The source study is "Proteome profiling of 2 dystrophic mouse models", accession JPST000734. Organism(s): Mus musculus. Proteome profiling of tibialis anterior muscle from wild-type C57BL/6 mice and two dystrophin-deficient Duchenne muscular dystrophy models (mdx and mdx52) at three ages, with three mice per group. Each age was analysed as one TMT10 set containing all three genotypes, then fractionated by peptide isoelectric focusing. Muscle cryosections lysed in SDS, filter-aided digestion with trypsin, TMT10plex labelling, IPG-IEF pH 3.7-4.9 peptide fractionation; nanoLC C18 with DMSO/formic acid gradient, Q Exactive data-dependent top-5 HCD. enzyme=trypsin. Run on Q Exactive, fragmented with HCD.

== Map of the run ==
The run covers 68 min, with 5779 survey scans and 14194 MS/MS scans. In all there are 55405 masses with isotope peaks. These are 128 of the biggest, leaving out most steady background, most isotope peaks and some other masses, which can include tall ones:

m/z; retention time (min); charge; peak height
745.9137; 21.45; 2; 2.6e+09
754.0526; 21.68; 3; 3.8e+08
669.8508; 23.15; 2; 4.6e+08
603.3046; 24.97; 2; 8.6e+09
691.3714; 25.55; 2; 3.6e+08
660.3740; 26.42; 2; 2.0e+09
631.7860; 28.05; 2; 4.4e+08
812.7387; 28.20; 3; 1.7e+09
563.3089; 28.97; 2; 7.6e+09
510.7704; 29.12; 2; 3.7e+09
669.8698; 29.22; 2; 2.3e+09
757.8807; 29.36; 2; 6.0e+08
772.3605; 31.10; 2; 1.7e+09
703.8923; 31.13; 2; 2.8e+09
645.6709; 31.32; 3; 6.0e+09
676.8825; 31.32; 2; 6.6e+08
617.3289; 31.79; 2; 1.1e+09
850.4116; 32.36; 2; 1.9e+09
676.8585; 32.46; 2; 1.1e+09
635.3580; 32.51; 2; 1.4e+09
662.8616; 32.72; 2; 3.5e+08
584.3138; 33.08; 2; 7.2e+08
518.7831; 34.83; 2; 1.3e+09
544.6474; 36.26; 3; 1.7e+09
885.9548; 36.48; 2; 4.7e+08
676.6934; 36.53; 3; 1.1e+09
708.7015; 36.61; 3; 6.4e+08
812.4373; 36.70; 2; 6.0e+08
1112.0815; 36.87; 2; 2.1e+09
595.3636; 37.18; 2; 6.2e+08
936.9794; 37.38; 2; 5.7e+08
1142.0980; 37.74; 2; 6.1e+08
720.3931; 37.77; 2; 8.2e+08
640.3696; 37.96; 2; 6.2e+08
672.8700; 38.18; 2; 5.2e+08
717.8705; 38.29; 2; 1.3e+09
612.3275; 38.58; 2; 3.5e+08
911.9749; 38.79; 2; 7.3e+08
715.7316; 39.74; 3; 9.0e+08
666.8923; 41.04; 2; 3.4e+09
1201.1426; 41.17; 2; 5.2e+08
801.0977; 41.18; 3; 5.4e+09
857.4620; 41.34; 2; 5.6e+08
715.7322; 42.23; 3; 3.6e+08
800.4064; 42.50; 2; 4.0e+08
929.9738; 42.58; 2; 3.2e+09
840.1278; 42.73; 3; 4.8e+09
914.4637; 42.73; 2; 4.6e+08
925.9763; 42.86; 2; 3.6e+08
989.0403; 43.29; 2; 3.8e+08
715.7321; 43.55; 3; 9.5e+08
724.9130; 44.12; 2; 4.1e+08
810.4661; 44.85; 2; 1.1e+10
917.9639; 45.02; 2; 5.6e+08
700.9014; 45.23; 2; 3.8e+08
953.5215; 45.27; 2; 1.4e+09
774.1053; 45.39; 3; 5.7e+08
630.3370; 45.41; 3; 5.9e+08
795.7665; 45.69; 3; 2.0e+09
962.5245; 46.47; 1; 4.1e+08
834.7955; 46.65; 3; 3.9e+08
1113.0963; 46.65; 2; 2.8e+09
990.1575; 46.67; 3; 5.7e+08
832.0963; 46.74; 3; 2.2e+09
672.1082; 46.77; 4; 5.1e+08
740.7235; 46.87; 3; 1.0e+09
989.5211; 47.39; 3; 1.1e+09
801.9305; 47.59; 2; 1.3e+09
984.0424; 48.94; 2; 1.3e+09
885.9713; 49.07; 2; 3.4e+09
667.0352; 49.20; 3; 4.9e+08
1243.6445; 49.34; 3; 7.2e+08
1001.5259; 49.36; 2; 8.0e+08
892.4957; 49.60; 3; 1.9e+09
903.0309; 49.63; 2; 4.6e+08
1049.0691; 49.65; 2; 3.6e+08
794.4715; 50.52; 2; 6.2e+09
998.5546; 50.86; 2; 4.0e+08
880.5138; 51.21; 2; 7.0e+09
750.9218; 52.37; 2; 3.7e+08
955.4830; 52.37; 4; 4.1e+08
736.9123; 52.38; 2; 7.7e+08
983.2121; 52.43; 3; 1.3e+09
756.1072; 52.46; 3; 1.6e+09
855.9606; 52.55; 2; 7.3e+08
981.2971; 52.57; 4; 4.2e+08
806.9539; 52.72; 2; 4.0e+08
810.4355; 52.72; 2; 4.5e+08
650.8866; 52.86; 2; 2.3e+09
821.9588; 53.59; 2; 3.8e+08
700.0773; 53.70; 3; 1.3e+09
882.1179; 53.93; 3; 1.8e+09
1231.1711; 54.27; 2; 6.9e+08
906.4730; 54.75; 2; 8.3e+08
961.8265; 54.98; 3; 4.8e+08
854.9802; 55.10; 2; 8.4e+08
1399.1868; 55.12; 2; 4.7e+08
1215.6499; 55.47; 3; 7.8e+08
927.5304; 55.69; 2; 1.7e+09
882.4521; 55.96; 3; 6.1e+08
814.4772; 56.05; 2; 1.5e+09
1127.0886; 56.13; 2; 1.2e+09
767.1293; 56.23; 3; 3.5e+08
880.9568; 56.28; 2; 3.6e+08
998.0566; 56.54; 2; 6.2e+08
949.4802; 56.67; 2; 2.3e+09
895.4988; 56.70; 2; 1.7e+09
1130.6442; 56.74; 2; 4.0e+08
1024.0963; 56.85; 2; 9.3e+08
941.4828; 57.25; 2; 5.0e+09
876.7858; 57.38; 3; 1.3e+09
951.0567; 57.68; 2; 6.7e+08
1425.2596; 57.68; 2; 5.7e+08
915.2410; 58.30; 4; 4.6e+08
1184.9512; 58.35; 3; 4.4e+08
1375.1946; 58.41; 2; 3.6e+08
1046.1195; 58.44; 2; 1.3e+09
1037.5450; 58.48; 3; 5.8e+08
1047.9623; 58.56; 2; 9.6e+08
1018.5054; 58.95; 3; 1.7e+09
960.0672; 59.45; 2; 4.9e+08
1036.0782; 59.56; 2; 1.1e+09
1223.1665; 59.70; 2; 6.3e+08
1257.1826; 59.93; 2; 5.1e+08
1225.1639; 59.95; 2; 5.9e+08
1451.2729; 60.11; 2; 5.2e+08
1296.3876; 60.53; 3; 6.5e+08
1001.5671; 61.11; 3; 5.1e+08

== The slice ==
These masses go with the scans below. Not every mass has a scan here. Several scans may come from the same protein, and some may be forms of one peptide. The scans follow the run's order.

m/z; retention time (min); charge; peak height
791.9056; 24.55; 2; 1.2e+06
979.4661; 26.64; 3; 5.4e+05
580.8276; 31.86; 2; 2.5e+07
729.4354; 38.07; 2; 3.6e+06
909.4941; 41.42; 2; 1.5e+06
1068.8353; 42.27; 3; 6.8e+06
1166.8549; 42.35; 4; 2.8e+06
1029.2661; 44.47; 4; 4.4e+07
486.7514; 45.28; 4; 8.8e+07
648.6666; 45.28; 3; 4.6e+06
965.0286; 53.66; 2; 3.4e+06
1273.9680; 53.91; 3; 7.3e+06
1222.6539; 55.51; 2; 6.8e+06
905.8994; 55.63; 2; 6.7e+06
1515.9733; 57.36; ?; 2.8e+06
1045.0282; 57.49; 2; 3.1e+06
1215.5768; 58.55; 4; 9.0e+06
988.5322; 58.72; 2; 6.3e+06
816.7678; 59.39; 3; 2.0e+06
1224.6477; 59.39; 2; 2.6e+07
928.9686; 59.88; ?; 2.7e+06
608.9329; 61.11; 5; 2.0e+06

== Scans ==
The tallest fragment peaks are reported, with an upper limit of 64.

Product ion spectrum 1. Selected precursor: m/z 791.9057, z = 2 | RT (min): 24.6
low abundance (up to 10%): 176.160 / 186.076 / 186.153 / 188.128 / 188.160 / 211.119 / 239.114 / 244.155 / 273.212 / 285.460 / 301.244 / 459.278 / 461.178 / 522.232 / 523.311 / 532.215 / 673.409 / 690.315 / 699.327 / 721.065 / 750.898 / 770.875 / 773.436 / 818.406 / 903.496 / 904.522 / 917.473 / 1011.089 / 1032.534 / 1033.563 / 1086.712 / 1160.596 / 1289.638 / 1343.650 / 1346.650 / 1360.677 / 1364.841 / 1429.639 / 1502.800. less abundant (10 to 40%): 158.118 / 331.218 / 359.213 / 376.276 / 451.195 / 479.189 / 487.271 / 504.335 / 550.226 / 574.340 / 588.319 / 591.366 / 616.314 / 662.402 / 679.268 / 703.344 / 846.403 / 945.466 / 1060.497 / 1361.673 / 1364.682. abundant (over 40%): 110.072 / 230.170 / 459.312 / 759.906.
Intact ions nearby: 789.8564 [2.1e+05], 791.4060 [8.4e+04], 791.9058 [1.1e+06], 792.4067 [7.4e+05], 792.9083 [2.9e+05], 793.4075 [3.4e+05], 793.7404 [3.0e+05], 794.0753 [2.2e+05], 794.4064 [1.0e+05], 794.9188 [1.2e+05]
Peak identities: 230.17 [cleaved tag]; 459.31 [y2-64]; 759.91 [parent-64^2+]; 376.28 [y1]; 359.21 [b1]; 1060.50 [b7]; 846.40 [b5]; 703.34 [b4]; 616.31 [b3]; 574.34 [y3-64]; 487.27 [b2]; 331.22 [a1]; 945.47 [b6]; 588.32 [a3]; 459.28 [a2]; 903.50 [y6-64]; 523.31 [y2]; 917.47 [a6]; 673.41 [y4-64]; 818.41 [a5]; 1032.53 [y7-64]; 1160.60 [y8-64]
Proposed peptide: [TMT6plex]-EQESE[Methyl]VDM[Oxidation]K[TMT6plex] (prob. 90%)

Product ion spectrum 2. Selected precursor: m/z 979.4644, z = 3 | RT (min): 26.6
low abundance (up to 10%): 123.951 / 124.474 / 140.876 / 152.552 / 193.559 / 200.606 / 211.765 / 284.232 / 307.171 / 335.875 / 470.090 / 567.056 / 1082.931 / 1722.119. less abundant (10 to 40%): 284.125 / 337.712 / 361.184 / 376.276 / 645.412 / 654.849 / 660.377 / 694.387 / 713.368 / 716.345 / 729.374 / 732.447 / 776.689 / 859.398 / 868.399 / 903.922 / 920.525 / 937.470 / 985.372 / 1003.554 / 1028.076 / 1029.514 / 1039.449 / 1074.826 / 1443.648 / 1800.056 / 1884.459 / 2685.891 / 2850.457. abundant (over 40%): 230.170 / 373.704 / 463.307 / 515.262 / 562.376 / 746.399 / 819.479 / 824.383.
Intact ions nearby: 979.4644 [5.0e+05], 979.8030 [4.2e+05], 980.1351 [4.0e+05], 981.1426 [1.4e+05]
Peak identities: 515.26 [b8^2+]; 230.17 [cleaved tag]; 463.31 [y2]; 824.38 [b14^2+]; 373.70 [b5^2+]; 746.40 [b5]; 819.48 [y6-64]; 562.38 [y3]; 376.28 [y1]; 716.35 [b12^2+]; 732.45 [y5-64]; 645.41 [y4-64]; 1029.51 [b8]; 729.37 [b5-17]; 920.53 [y7-64]; 284.13 [DPA internal]; 859.40 [b15-17^2+]
Proposed peptide: [TMT6plex]-TSGRDPADVSSETDSAM[Oxidation]TSSM[Oxidation]VSK[TMT6plex] (prob. 90%)

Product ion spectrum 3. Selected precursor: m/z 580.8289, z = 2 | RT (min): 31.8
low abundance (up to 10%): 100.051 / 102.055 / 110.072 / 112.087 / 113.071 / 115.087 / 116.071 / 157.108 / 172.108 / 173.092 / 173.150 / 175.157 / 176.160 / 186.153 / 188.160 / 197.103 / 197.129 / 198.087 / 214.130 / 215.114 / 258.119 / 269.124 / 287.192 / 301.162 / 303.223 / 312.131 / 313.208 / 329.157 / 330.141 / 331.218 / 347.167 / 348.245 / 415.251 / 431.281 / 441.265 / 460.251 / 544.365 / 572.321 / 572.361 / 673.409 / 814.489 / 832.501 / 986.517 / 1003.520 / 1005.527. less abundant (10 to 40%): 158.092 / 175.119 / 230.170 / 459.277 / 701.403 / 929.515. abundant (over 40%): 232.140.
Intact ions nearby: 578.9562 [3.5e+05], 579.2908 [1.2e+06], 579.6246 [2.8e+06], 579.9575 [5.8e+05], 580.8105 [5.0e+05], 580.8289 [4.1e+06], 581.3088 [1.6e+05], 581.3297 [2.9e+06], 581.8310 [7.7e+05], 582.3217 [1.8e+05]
Peak identities: 232.14 [y2]; 701.40 [b4]; 459.28 [b2]; 230.17 [cleaved tag]; 158.09 [y1-17]; 175.12 [y1]; 929.52 [b6]; 572.36 [b3]; 347.17 [y3]; 215.11 [y2-17]; 331.22 [b1]; 460.25 [y4]; 330.14 [y3-17]; 112.09 [imm(R-17)]; 544.37 [a3]; 673.41 [a4]; 814.49 [b5]; 303.22 [a1]; 431.28 [a2]; 441.27 [b2-18]; 157.11 [y1-18]; 329.16 [y3-18]; 214.13 [y2-18]; 102.06 [imm(E)]
Proposed peptide: [TMT6plex]-TQLEIN[Deamidated]GR (prob. 99%)

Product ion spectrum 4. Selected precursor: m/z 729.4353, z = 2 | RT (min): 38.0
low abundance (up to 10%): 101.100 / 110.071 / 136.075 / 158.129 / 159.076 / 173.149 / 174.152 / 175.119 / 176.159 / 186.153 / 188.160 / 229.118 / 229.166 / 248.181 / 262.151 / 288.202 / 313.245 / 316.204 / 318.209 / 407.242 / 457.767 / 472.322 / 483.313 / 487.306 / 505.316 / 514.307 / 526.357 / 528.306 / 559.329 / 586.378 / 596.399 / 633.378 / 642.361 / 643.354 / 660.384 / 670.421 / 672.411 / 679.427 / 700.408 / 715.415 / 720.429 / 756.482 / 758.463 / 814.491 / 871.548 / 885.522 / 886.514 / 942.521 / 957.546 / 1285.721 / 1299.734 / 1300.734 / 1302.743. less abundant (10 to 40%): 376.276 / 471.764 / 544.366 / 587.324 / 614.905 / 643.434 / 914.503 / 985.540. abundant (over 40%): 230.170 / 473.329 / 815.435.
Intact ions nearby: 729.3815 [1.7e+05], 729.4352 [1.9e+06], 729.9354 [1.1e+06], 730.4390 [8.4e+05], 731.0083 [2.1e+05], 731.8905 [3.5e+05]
Peak identities: 473.33 [y2]; 230.17 [cleaved tag]; 815.44 [b4]; 376.28 [y1]; 985.54 [b6]; 914.50 [b5]; 643.43 [y4]; 587.32 [b2]; 544.37 [y3]; 700.41 [b3]; 758.46 [y5]; 672.41 [a3]; 559.33 [a2]; 886.51 [a5]; 871.55 [y6]; 957.55 [a6]; 526.36 [y3-18]; 720.43 [parent-18^2+]; 229.12 [LD internal]
Proposed peptide: [TMT6plex]-EK[Succinyl]LDVAPK[TMT6plex] (prob. 90%)

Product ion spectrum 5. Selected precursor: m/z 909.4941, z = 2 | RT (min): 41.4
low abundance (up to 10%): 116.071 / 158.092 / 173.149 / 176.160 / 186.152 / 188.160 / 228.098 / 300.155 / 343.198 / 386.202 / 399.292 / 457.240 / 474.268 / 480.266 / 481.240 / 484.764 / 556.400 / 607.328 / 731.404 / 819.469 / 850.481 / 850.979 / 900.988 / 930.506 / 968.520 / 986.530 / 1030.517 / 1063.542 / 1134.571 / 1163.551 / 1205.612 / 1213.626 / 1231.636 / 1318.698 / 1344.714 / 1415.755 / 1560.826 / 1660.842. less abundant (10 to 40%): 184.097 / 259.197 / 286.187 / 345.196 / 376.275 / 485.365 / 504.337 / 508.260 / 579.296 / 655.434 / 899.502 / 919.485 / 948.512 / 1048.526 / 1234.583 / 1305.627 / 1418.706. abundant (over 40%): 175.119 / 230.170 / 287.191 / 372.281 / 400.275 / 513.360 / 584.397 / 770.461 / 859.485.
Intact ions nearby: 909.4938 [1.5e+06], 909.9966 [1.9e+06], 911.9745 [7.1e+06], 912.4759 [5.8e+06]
Peak identities: 400.28 [b2]; 287.19 [b1]; 230.17 [cleaved tag]; 372.28 [a2]; 513.36 [b3]; 584.40 [b4]; 175.12 [y1]; 770.46 [b6]; 1048.53 [y9]; 655.43 [b5]; 259.20 [a1]; 899.50 [b7]; 1305.63 [y12]; 919.49 [y8]; 485.37 [a3]; 1418.71 [y13]; 1234.58 [y11]; 386.20 [y2-17]; 158.09 [y1-17]; 300.16 [AK[Succinyl] internal]; 1213.63 [b11-18]; 986.53 [b8]; 1415.76 [b13]; 900.99 [parent-17^2+]; 1231.64 [b11]; 1030.52 [y9-18]; 1163.55 [y10]; 556.40 [a4]; 474.27 [y3]; 1344.71 [b12]; 731.40 [y6]; 457.24 [y3-17]; 968.52 [b8-18]
Proposed peptide: [TMT6plex]-GILAADESTGSIAK[Succinyl]R (prob. 90%)

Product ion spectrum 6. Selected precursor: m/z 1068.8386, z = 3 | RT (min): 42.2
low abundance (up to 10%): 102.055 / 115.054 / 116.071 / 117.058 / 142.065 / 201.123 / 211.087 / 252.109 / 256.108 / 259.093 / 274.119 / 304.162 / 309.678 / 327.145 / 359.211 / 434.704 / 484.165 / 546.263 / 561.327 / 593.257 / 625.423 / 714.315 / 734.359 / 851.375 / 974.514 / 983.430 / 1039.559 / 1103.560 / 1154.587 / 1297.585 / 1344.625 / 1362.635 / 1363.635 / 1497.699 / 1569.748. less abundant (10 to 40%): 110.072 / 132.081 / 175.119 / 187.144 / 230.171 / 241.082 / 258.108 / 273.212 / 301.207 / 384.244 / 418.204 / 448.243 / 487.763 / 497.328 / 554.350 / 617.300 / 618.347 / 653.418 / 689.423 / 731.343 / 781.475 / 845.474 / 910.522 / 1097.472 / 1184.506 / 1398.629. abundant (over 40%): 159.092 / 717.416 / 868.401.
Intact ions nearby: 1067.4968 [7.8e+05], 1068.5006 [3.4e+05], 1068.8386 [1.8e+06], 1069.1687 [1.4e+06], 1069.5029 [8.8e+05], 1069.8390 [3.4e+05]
Peak identities: 159.09 [imm(W)]; 868.40 [y7]; 717.42 [b5]; 845.47 [b6]; 731.34 [y6]; 175.12 [y1]; 653.42 [b5-64]; 554.35 [b4-64]; 618.35 [b4]; 448.24 [b2]; 230.17 [cleaved tag]; 301.21 [b1]; 781.48 [b6-64]; 617.30 [y5]; 241.08 [EE-18 internal]; 1184.51 [y10]; 110.07 [imm(H)]; 1398.63 [y12]; 418.20 [y3]; 273.21 [a1]; 910.52 [b7-64]; 1097.47 [y9]; 384.24 [b2-64]; 689.42 [a5]; 497.33 [b3-64]; 258.11 [QE internal]; 1297.59 [y11]; 1154.59 [b9-64]; 1103.56 [b8]; 974.51 [b7]; 434.70 [y7^2+]; 561.33 [b3]; 546.26 [y4]; 1344.63 [b11-18]; 1363.64 [b11 M+1]; 714.32 [y6-17]; 252.11 [HN internal]; 983.43 [y8]; 256.11 [SW-18 internal]; 259.09 [EE internal]; 851.38 [y7-17]; 1039.56 [b8-64]; 1497.70 [y13]; 201.12 [VT internal]; 1362.64 [b11]; 102.06 [imm(E)]; 304.16 [y2]; 274.12 [SW internal]
Proposed peptide: [TMT6plex]-AM[Oxidation]LGVQEEDGSWSAVTLSNDHNAQNER with an M+1 precursor (prob. 99%)

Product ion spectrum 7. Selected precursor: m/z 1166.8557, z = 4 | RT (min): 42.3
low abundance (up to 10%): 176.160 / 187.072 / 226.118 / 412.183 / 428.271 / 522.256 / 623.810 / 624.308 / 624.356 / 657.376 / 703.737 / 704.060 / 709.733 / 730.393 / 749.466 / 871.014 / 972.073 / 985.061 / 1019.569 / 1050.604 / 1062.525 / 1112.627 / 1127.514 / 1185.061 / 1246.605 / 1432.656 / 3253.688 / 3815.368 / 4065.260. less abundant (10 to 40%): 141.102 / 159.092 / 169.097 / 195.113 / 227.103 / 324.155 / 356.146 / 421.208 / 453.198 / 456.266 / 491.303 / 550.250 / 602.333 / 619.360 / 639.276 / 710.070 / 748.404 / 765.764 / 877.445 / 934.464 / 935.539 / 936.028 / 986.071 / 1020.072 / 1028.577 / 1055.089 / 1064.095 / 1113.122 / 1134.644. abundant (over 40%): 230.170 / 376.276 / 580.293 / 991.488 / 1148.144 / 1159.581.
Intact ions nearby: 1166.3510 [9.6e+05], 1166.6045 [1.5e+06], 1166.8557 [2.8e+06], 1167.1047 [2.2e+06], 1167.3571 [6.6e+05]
Peak identities: 376.28 [y1]; 580.29 [y9^2+]; 1148.14 [b15^2+]; 230.17 [cleaved tag]; 991.49 [y7]; 1159.58 [y9]; 491.30 [y2]; 619.36 [y3]; 453.20 [PPEE internal]; 1064.10 [b13^2+]; 748.40 [y4]; 550.25 [PPPEE internal]; 1028.58 [b12^2+]; 159.09 [imm(W)]; 935.54 [b10^2+]; 934.46 [y6]; 1020.07 [b12-17^2+]; 324.16 [PPE internal]; 456.27 [b2]; 765.76 [b15^3+]; 421.21 [PPPE internal]; 1055.09 [b13-18^2+]; 169.10 [AP internal]; 227.10 [EP internal]; 1113.12 [b14^2+ M+1]; 141.10 [AP-28 internal]; 356.15 [PEE internal]; 639.28 [PPEEW internal]; 877.45 [y5]; 602.33 [y3-17]; 195.11 [PP internal]; 710.07 [b13^3+ M+1]; 985.06 [b11^2+]; 187.07 [GE internal]; 749.47 [b7^2+]; 624.31 [y10^2+ M+1]; 1112.63 [b14^2+]; 623.81 [y10^2+]; 1127.51 [y19-17^2+]; 1062.53 [y8]; 1246.61 [y10]; 709.73 [b13^3+]; 412.18 [PAGGE internal]; 730.39 [y4-18]; 428.27 [a2]; 226.12 [PAG internal]; 1019.57 [b12-18^2+]; 871.01 [b9^2+]
Proposed peptide: [TMT6plex]-PEPTK[TMT6plex]K[TMT6plex]EENEVSAPAPPPEEWSLGESPAGGEEQDK[TMT6plex] with an M+2 precursor (prob. 99%)

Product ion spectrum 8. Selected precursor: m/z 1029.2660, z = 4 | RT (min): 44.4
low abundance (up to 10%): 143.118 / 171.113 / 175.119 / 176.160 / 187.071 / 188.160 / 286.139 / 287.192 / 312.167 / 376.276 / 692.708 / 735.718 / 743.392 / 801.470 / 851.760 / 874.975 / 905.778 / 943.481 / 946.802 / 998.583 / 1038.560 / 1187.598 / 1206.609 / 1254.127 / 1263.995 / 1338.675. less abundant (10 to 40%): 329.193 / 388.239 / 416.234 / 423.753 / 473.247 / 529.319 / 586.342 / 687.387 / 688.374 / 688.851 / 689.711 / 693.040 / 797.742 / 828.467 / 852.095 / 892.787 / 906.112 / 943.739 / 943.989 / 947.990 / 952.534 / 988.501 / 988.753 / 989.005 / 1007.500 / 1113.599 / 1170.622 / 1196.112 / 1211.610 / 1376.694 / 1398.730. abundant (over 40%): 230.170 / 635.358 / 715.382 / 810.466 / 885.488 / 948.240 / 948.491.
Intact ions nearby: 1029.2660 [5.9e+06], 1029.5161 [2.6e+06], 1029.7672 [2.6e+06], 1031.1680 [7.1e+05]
Peak identities: 715.38 [b5]; 230.17 [cleaved tag]; 416.23 [b2]; 529.32 [b3]; 586.34 [b4]; 687.39 [a5]; 388.24 [a2]; 175.12 [y1]; 287.19 [b1]
Proposed peptide: [TMT6plex]-GEIGEP[Oxidation]GRQGHK[TMT6plex]GEEGDQGELGEVGDQGPP[Oxidation]GPQGLR (prob. 25%); or [TMT6plex]-GEIGEPGRQGHK[TMT6plex]GEEGDQGELGEVGDQGP[Oxidation]P[Oxidation]GPQGLR (prob. 10%)

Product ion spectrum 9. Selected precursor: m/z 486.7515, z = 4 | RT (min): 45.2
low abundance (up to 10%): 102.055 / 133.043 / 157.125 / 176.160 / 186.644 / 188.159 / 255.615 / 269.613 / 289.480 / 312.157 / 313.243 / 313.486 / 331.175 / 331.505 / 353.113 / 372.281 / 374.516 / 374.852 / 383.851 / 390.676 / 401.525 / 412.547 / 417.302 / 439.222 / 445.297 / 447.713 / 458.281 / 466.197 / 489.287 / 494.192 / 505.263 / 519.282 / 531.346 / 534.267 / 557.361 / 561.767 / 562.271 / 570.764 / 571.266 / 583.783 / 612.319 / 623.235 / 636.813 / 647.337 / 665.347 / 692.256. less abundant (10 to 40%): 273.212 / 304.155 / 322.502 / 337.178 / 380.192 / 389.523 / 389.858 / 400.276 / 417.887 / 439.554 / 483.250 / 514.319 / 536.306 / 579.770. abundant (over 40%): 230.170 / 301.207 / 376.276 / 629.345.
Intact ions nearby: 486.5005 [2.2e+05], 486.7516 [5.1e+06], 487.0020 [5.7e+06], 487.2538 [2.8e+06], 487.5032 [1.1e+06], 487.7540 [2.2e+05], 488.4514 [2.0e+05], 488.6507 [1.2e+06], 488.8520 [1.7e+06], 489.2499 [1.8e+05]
Peak identities: 230.17 [cleaved tag]; 629.35 [b4]; 376.28 [y1]; 301.21 [b1]; 536.31 [y2]; 514.32 [b3]; 400.28 [b2]; 273.21 [a1]; 372.28 [a2]; 102.06 [imm(E)]; 612.32 [b4-17]; 133.04 [imm(C(cam))]; 519.28 [y2-17]
Proposed peptide: [TMT6plex]-AVNDLGTVEIEC[Carbamidomethyl]K[TMT6plex] and a calcium ion in place of two protons (+37.947 Da), position not fixed by the fragments (prob. 90%)

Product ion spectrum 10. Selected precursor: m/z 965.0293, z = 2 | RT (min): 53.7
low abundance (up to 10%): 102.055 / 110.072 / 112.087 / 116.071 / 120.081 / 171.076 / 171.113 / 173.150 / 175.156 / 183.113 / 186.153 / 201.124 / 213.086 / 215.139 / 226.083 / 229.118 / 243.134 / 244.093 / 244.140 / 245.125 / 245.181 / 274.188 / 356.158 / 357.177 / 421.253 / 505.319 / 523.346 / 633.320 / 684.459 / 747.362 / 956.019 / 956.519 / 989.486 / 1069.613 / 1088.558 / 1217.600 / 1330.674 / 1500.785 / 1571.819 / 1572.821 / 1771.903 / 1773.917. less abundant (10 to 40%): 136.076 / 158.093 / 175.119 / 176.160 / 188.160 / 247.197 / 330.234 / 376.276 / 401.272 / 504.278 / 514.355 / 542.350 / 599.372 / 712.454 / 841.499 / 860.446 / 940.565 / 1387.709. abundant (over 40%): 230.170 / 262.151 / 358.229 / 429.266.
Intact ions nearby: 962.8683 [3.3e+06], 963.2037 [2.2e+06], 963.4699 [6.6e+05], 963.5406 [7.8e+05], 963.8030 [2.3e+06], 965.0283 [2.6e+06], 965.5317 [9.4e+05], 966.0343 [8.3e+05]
Peak identities: 230.17 [cleaved tag]; 429.27 [b2]; 358.23 [b1]; 262.15 [y2]; 330.23 [a1]; 599.37 [b4]; 542.35 [b3]; 841.50 [b6]; 175.12 [y1]; 401.27 [a2]; 1387.71 [y12]; 514.36 [a3]; 712.45 [b5]; 504.28 [y4]; 158.09 [y1-17]; 860.45 [y7]; 940.57 [b7]; 1069.61 [b8]; 1500.79 [y13]; 1088.56 [y9]; 245.13 [y2-17]; 1572.82 [y14 M+1]; 102.06 [imm(E)]; 244.09 [NE internal]; 1571.82 [y14]; 684.46 [a5]; 243.13 [IE internal]; 357.18 [ELN internal]; 989.49 [y8]; 956.52 [parent-17^2+]; 229.12 [EV internal]; 215.14 [IE-28 internal]; 1330.67 [y11]; 112.09 [imm(R-17)]; 226.08 [NE-18 internal]; 633.32 [y5]; 747.36 [y6]; 201.12 [EV-28 internal]; 956.02 [parent-18^2+]; 244.14 [y2-18]; 1217.60 [y10]; 171.11 [IG internal]
Proposed peptide: [TMT6plex]-QAIGIEVELNEIESR (prob. 99%)

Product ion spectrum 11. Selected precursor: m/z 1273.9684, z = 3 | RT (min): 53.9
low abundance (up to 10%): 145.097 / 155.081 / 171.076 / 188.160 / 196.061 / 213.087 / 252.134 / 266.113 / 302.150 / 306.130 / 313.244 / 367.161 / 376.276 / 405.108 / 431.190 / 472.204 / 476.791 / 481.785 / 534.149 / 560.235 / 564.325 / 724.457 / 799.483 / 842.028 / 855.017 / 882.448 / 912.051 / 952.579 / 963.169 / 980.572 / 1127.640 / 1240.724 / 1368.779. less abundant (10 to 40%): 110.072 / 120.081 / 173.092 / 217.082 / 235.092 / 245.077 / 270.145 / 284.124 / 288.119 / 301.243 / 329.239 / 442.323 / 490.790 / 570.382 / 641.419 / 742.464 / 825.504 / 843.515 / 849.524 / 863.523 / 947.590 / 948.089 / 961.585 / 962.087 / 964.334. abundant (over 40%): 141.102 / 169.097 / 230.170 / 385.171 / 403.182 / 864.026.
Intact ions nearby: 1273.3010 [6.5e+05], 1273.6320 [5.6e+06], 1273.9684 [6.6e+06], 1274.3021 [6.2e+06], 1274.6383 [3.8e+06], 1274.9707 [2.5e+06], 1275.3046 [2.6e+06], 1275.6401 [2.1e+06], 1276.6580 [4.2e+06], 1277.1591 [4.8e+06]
Peak identities: 230.17 [cleaved tag]; 169.10 [PA internal]; 385.17 [y4-18]; 403.18 [y4]; 864.03 [b11^2+ M+1]; 141.10 [PA-28 internal]; 329.24 [b1]; 235.09 [y2]; 962.09 [b13^2+ M+1]; 863.52 [b11^2+]; 110.07 [imm(H)]; 961.59 [b13^2+]; 270.15 [PAT internal]; 442.32 [b2]; 570.38 [b3]; 288.12 [y3-18]; 217.08 [y2-18]; 301.24 [a1]; 173.09 [AT internal]; 245.08 [ED internal]; 843.52 [b6]; 641.42 [b4]; 284.12 [DPA internal]; 742.46 [b5]; 120.08 [imm(F)]; 490.79 [b7^2+]; 825.50 [b6-18]; 980.57 [b7]; 1127.64 [b8]; 213.09 [DP internal]; 155.08 [PG internal]; 724.46 [b5-18]; 564.33 [b8^2+]; 252.13 [PAT-18 internal]; 431.19 [PGFE internal]; 481.79 [b7-18^2+]; 534.15 [EC[Carbamidomethyl]ED internal]; 1368.78 [b10]; 306.13 [y3]; 560.24 [PGFEE internal]; 145.10 [AT-28 internal]; 405.11 [C[Carbamidomethyl]ED internal]; 855.02 [b11-17^2+]; 952.58 [b13-18^2+]; 912.05 [b12^2+]; 302.15 [PGF internal]; 1240.72 [b9]
Proposed peptide: [TMT6plex]-VIQATTHFLQK[TMT6plex]PVPGFEEC[Carbamidomethyl]EDEVTSDPATD with an M+1 precursor (prob. 99%)

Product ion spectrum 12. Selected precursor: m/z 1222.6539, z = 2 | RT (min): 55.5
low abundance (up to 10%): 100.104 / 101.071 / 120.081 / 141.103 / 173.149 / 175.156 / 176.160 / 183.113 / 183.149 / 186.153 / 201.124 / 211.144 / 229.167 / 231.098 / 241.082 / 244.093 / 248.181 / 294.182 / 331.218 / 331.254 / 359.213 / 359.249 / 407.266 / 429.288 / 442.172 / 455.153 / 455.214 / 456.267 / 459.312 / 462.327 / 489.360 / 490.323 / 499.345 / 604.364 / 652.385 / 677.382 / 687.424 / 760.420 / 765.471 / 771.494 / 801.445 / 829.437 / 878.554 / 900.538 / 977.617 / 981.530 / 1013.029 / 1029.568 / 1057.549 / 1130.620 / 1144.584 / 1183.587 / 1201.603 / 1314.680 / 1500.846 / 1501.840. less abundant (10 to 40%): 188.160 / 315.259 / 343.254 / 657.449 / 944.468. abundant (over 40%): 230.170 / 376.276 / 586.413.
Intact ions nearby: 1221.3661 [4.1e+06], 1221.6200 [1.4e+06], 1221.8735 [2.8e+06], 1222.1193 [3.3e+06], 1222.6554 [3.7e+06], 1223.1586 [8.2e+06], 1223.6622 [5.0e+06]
Peak identities: 230.17 [cleaved tag]; 586.41 [y3]; 376.28 [y1]; 944.47 [b7]; 343.25 [b1]; 315.26 [a1]; 657.45 [y4]; 490.32 [b2]; 1057.55 [b8]; 771.49 [y5]; 183.15 [PL-28 internal]; 801.45 [a6]; 1201.60 [b10]; 489.36 [y2]; 900.54 [y6]; 120.08 [imm(F)]; 1130.62 [y8]; 604.36 [b3]; 183.11 [LS-18 internal]; 829.44 [b6]; 211.14 [PL internal]; 1144.58 [b9]; 462.33 [a2]; 1029.57 [y7]; 231.10 [TE internal]; 201.12 [LS internal]; 1314.68 [b11]; 1501.84 [y12 M+1]; 1500.85 [y12]; 359.25 [y1-17]; 244.09 [EN internal]; 1183.59 [b10-18]
Proposed peptide: [TMT6plex]-IFNN[Ammonia-loss]GADLSGITEENAPLK[TMT6plex] (prob. 70%)

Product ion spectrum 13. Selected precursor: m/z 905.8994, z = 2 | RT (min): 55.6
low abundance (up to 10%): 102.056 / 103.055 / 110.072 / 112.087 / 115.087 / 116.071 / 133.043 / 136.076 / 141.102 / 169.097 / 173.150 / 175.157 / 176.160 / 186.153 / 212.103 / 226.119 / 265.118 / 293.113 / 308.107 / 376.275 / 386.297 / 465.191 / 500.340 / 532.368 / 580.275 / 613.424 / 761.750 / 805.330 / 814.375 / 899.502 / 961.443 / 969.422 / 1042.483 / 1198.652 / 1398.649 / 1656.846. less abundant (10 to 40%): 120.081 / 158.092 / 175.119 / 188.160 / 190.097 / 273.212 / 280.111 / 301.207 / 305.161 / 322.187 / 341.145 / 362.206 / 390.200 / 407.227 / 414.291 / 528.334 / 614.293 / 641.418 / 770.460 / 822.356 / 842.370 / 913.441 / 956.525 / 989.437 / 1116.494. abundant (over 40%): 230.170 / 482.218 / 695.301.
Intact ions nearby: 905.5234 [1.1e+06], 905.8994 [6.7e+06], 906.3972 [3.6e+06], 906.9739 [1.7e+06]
Peak identities: 230.17 [cleaved tag]; 695.30 [b3]; 482.22 [y3]; 322.19 [y2]; 175.12 [y1]; 120.08 [imm(F)]; 362.21 [a1]; 158.09 [y1-17]; 842.37 [b4]; 1116.49 [y9]; 822.36 [y7]; 390.20 [b1]; 305.16 [y2-17]; 280.11 [C[Carbamidomethyl]F-28 internal]; 341.15 [PAGD internal]; 989.44 [b5]; 961.44 [a5]; 580.28 [b2]; 112.09 [imm(R-17)]; 133.04 [imm(C(cam))]; 805.33 [y7-17]; 169.10 [PA internal]; 814.38 [a4]; 969.42 [y8]; 141.10 [PA-28 internal]; 465.19 [y3-17]; 226.12 [PAG internal]; 308.11 [C[Carbamidomethyl]F internal]
Proposed peptide: [TMT6plex]-C[Carbamidomethyl]W[Trp->Kynurenin]DFFPAGDC[Carbamidomethyl]FR (prob. 90%)

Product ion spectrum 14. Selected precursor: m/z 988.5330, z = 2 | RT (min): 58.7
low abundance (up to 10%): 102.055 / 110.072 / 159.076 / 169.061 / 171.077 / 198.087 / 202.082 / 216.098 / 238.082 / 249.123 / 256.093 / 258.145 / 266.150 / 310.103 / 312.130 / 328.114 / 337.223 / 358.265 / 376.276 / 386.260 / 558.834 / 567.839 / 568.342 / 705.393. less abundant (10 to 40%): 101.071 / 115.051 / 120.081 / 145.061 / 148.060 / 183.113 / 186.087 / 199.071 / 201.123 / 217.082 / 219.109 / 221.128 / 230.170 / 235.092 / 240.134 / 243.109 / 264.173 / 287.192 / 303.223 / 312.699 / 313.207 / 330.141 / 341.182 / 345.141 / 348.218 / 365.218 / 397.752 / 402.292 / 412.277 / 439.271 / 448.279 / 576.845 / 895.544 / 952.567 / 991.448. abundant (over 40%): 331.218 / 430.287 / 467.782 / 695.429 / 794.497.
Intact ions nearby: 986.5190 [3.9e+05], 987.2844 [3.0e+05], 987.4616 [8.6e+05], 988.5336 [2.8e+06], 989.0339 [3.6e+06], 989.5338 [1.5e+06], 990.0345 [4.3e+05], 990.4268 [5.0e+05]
Peak identities: 430.29 [b2]; 331.22 [b1]; 695.43 [b5]; 794.50 [b6]; 230.17 [cleaved tag]; 120.08 [imm(F)]; 402.29 [a2]; 186.09 [GQ internal]; 330.14 [SGGQ internal]; 235.09 [y2]; 240.13 [VTG-18 internal]; 345.14 [y3-18]; 148.06 [y1]; 101.07 [imm(Q)]; 201.12 [VT internal]; 303.22 [a1]; 365.22 [VPPA internal]; 221.13 [TF-28 internal]; 952.57 [b8]; 115.05 [GG internal]; 183.11 [VT-18 internal]; 145.06 [SG internal]; 243.11 [GGQ internal]; 412.28 [b2-18]; 895.54 [b7]; 217.08 [y2-18]; 258.15 [VTG internal]; 202.08 [SGG internal]; 198.09 [QS-18 internal]; 249.12 [TF internal]; 266.15 [PPA internal]; 159.08 [TG internal]; 216.10 [QS internal]; 102.06 [imm(E)]
Proposed peptide: [TMT6plex]-TVPPAVTGVTFLSGGQSE (prob. 90%)

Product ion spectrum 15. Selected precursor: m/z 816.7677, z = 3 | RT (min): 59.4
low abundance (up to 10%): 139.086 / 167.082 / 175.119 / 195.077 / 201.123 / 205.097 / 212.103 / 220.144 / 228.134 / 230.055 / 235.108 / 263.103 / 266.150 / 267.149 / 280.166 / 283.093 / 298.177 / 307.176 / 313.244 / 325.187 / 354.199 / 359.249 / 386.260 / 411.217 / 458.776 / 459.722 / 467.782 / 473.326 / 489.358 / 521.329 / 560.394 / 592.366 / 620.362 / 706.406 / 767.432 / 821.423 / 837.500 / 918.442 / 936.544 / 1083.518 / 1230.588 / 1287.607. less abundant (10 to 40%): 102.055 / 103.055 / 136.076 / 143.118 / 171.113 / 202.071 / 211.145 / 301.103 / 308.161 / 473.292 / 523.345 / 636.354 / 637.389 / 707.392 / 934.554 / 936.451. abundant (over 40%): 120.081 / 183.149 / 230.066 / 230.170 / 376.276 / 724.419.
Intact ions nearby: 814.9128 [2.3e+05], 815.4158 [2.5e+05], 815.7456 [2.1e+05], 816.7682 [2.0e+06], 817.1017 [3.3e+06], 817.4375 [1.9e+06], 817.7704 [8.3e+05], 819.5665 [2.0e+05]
Peak identities: 120.08 [imm(F)]; 376.28 [y1]; 230.17 [cleaved tag]; 724.42 [y4]; 183.15 [PI-28 internal]; 523.35 [y2]; 936.45 [b5]; 637.39 [y3]; 143.12 [GI-28 internal]; 934.55 [y6]; 707.39 [y4-17]; 102.06 [imm(E)]; 136.08 [imm(Y)]; 211.15 [PI internal]; 171.11 [GI internal]; 821.42 [b4]; 1083.52 [b6]; 467.78 [y6^2+]; 228.13 [IN internal]; 1287.61 [b8]; 235.11 [AY internal]; 201.12 [IS internal]; 837.50 [y5]; 620.36 [y3-17]; 298.18 [PIS internal]; 325.19 [INP internal]; 459.72 [b5-18^2+]; 1230.59 [b7]; 212.10 [NP internal]; 918.44 [b5-18]; 205.10 [FG internal]; 706.41 [y4-18]; 280.17 [PIS-18 internal]; 411.22 [b4^2+]; 458.78 [y6-18^2+]; 354.20 [y4-17^2+]; 263.10 [DF internal]; 359.25 [y1-17]
Proposed peptide: [TMT6plex]-EAYK[Succinyl]DFFGINPISNFK[TMT6plex] (prob. 90%)

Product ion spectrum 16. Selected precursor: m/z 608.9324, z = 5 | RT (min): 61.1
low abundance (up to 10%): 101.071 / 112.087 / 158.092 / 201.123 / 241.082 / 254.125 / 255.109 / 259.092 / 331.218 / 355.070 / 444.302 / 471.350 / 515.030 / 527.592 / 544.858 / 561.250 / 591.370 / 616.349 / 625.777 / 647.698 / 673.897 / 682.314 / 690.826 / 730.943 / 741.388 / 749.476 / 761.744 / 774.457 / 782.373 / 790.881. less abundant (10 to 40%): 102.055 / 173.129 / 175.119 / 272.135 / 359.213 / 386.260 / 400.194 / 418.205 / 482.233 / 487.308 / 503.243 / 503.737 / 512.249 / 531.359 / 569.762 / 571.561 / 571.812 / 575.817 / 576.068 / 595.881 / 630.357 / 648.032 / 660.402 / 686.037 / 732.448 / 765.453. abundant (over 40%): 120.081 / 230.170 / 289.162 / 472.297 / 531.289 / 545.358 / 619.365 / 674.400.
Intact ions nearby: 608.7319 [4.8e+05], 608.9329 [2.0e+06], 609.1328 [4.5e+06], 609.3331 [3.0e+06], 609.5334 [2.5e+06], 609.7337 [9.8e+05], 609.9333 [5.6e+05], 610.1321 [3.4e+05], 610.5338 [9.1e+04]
Peak identities: 674.40 [b7^2+]; 545.36 [b5^2+]; 230.17 [cleaved tag]; 619.37 [b3]; 472.30 [b2]; 289.16 [y2]; 120.08 [imm(F)]; 531.29 [y4]; 359.21 [b1]; 175.12 [y1]; 102.06 [imm(E)]; 272.14 [y2-17]; 418.21 [y3]; 765.45 [b9-18^2+]; 487.31 [K[TMT6plex]E internal]; 630.36 [y5]; 173.13 [IS-28 internal]; 569.76 [y9^2+]; 732.45 [b4]; 400.19 [y3-18]; 331.22 [a1]; 241.08 [EE-18 internal]; 790.88 [y13^2+]; 741.39 [y6-17]; 774.46 [b9^2+]; 444.30 [a2]; 730.94 [b8^2+]; 690.83 [y11^2+]; 616.35 [K[TMT6plex]EE internal]; 112.09 [imm(R-17)]; 782.37 [y13-17^2+]; 591.37 [a3]; 471.35 [LK[TMT6plex] internal]; 561.25 [y9-17^2+]; 158.09 [y1-17]; 201.12 [IS internal]; 101.07 [imm(Q)]; 682.31 [y11-17^2+]; 259.09 [EE internal]
Proposed peptide: [TMT6plex]-ELFLK[TMT6plex]EEISLLEDLNQVIENR, carrying a calcium ion in place of two protons (+37.947 Da) at an undetermined site (prob. 90%)

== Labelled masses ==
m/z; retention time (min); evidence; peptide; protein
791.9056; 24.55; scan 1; [TMT6plex]-EQESE[Methyl]VDM[Oxidation]K[TMT6plex]; Ndufs8
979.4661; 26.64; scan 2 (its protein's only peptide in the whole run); [TMT6plex]-TSGRDPADVSSETDSAM[Oxidation]TSSM[Oxidation]VSK[TMT6plex]; Atg14 (rests on one peptide)
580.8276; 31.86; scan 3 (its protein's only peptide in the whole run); [TMT6plex]-TQLEIN[Deamidated]GR; Mbnl1 (or a close relative) (rests on one peptide)
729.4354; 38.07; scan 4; [TMT6plex]-EK[Succinyl]LDVAPK[TMT6plex]; Ryr1
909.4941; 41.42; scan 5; [TMT6plex]-GILAADESTGSIAK[Succinyl]R; Aldoa
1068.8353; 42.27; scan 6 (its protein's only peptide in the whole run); [TMT6plex]-AM[Oxidation]LGVQEEDGSWSAVTLSNDHNAQNER with an M+1 precursor; Pdp1 (rests on one peptide)
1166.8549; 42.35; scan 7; [TMT6plex]-PEPTK[TMT6plex]K[TMT6plex]EENEVSAPAPPPEEWSLGESPAGGEEQDK[TMT6plex] with an M+2 precursor; Mybpc1
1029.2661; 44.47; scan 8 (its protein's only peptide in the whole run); [TMT6plex]-GEIGEP[Oxidation]GRQGHK[TMT6plex]GEEGDQGELGEVGDQGPP[Oxidation]GPQGLR (only a guess); Col9a1, if the peptide is right (rests on one peptide)
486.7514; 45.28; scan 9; [TMT6plex]-AVNDLGTVEIEC[Carbamidomethyl]K[TMT6plex] plus a calcium ion in place of two protons (+37.947 Da), site not determined; Mybpc1
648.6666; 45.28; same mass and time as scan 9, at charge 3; [TMT6plex]-AVNDLGTVEIEC[Carbamidomethyl]K[TMT6plex] with a calcium ion in place of two protons (+37.947 Da); the site is not settled; Mybpc1
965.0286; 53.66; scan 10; [TMT6plex]-QAIGIEVELNEIESR; Nup205
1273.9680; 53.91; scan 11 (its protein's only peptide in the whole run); [TMT6plex]-VIQATTHFLQK[TMT6plex]PVPGFEEC[Carbamidomethyl]EDEVTSDPATD with an M+1 precursor; Fntb (rests on one peptide)
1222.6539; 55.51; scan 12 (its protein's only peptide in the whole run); [TMT6plex]-IFNN[Ammonia-loss]GADLSGITEENAPLK[TMT6plex] (uncertain); Serpina1a (or a close relative), if the peptide is right (rests on one peptide)
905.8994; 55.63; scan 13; [TMT6plex]-C[Carbamidomethyl]W[Trp->Kynurenin]DFFPAGDC[Carbamidomethyl]FR; Ryr1 (or a close relative)
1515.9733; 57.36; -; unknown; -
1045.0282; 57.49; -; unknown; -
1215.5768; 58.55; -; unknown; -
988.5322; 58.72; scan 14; [TMT6plex]-TVPPAVTGVTFLSGGQSE; Aldoa
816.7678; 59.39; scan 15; [TMT6plex]-EAYK[Succinyl]DFFGINPISNFK[TMT6plex]; Srl (or a close relative)
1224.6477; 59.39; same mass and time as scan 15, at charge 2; [TMT6plex]-EAYK[Succinyl]DFFGINPISNFK[TMT6plex]; Srl (or a close relative)
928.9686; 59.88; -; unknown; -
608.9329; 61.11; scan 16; [TMT6plex]-ELFLK[TMT6plex]EEISLLEDLNQVIENR with a calcium ion in place of two protons (+37.947 Da) (unlocalised); Srl (or a close relative)

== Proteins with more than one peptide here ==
- Scans 4 and 13: 2 peptides of Ryanodine receptor 1 (Ryr1, E9PZQ0). These scans cover residues 322-329 and 5016-5027 of its 5035 residues. 1 of the peptides could also come from a close relative.
- Scans 5 and 14: 2 peptides of Fructose-bisphosphate aldolase A (Aldoa, P05064). These scans cover residues 29-43 and 260-277 of its 364 residues.
- Scans 7 and 9: 2 peptides of Myosin-binding protein C, slow-type (Mybpc1, A0A571BEN1). These scans cover residues 2-36 and 1090-1102 of its 1139 residues.
- Scans 15 and 16: 2 peptides of Isoform 2 of Sarcalumenin (Srl, Q7TQ48-1). These scans cover residues 742-762 and 836-851 of its 910 residues. Each could also come from a close relative.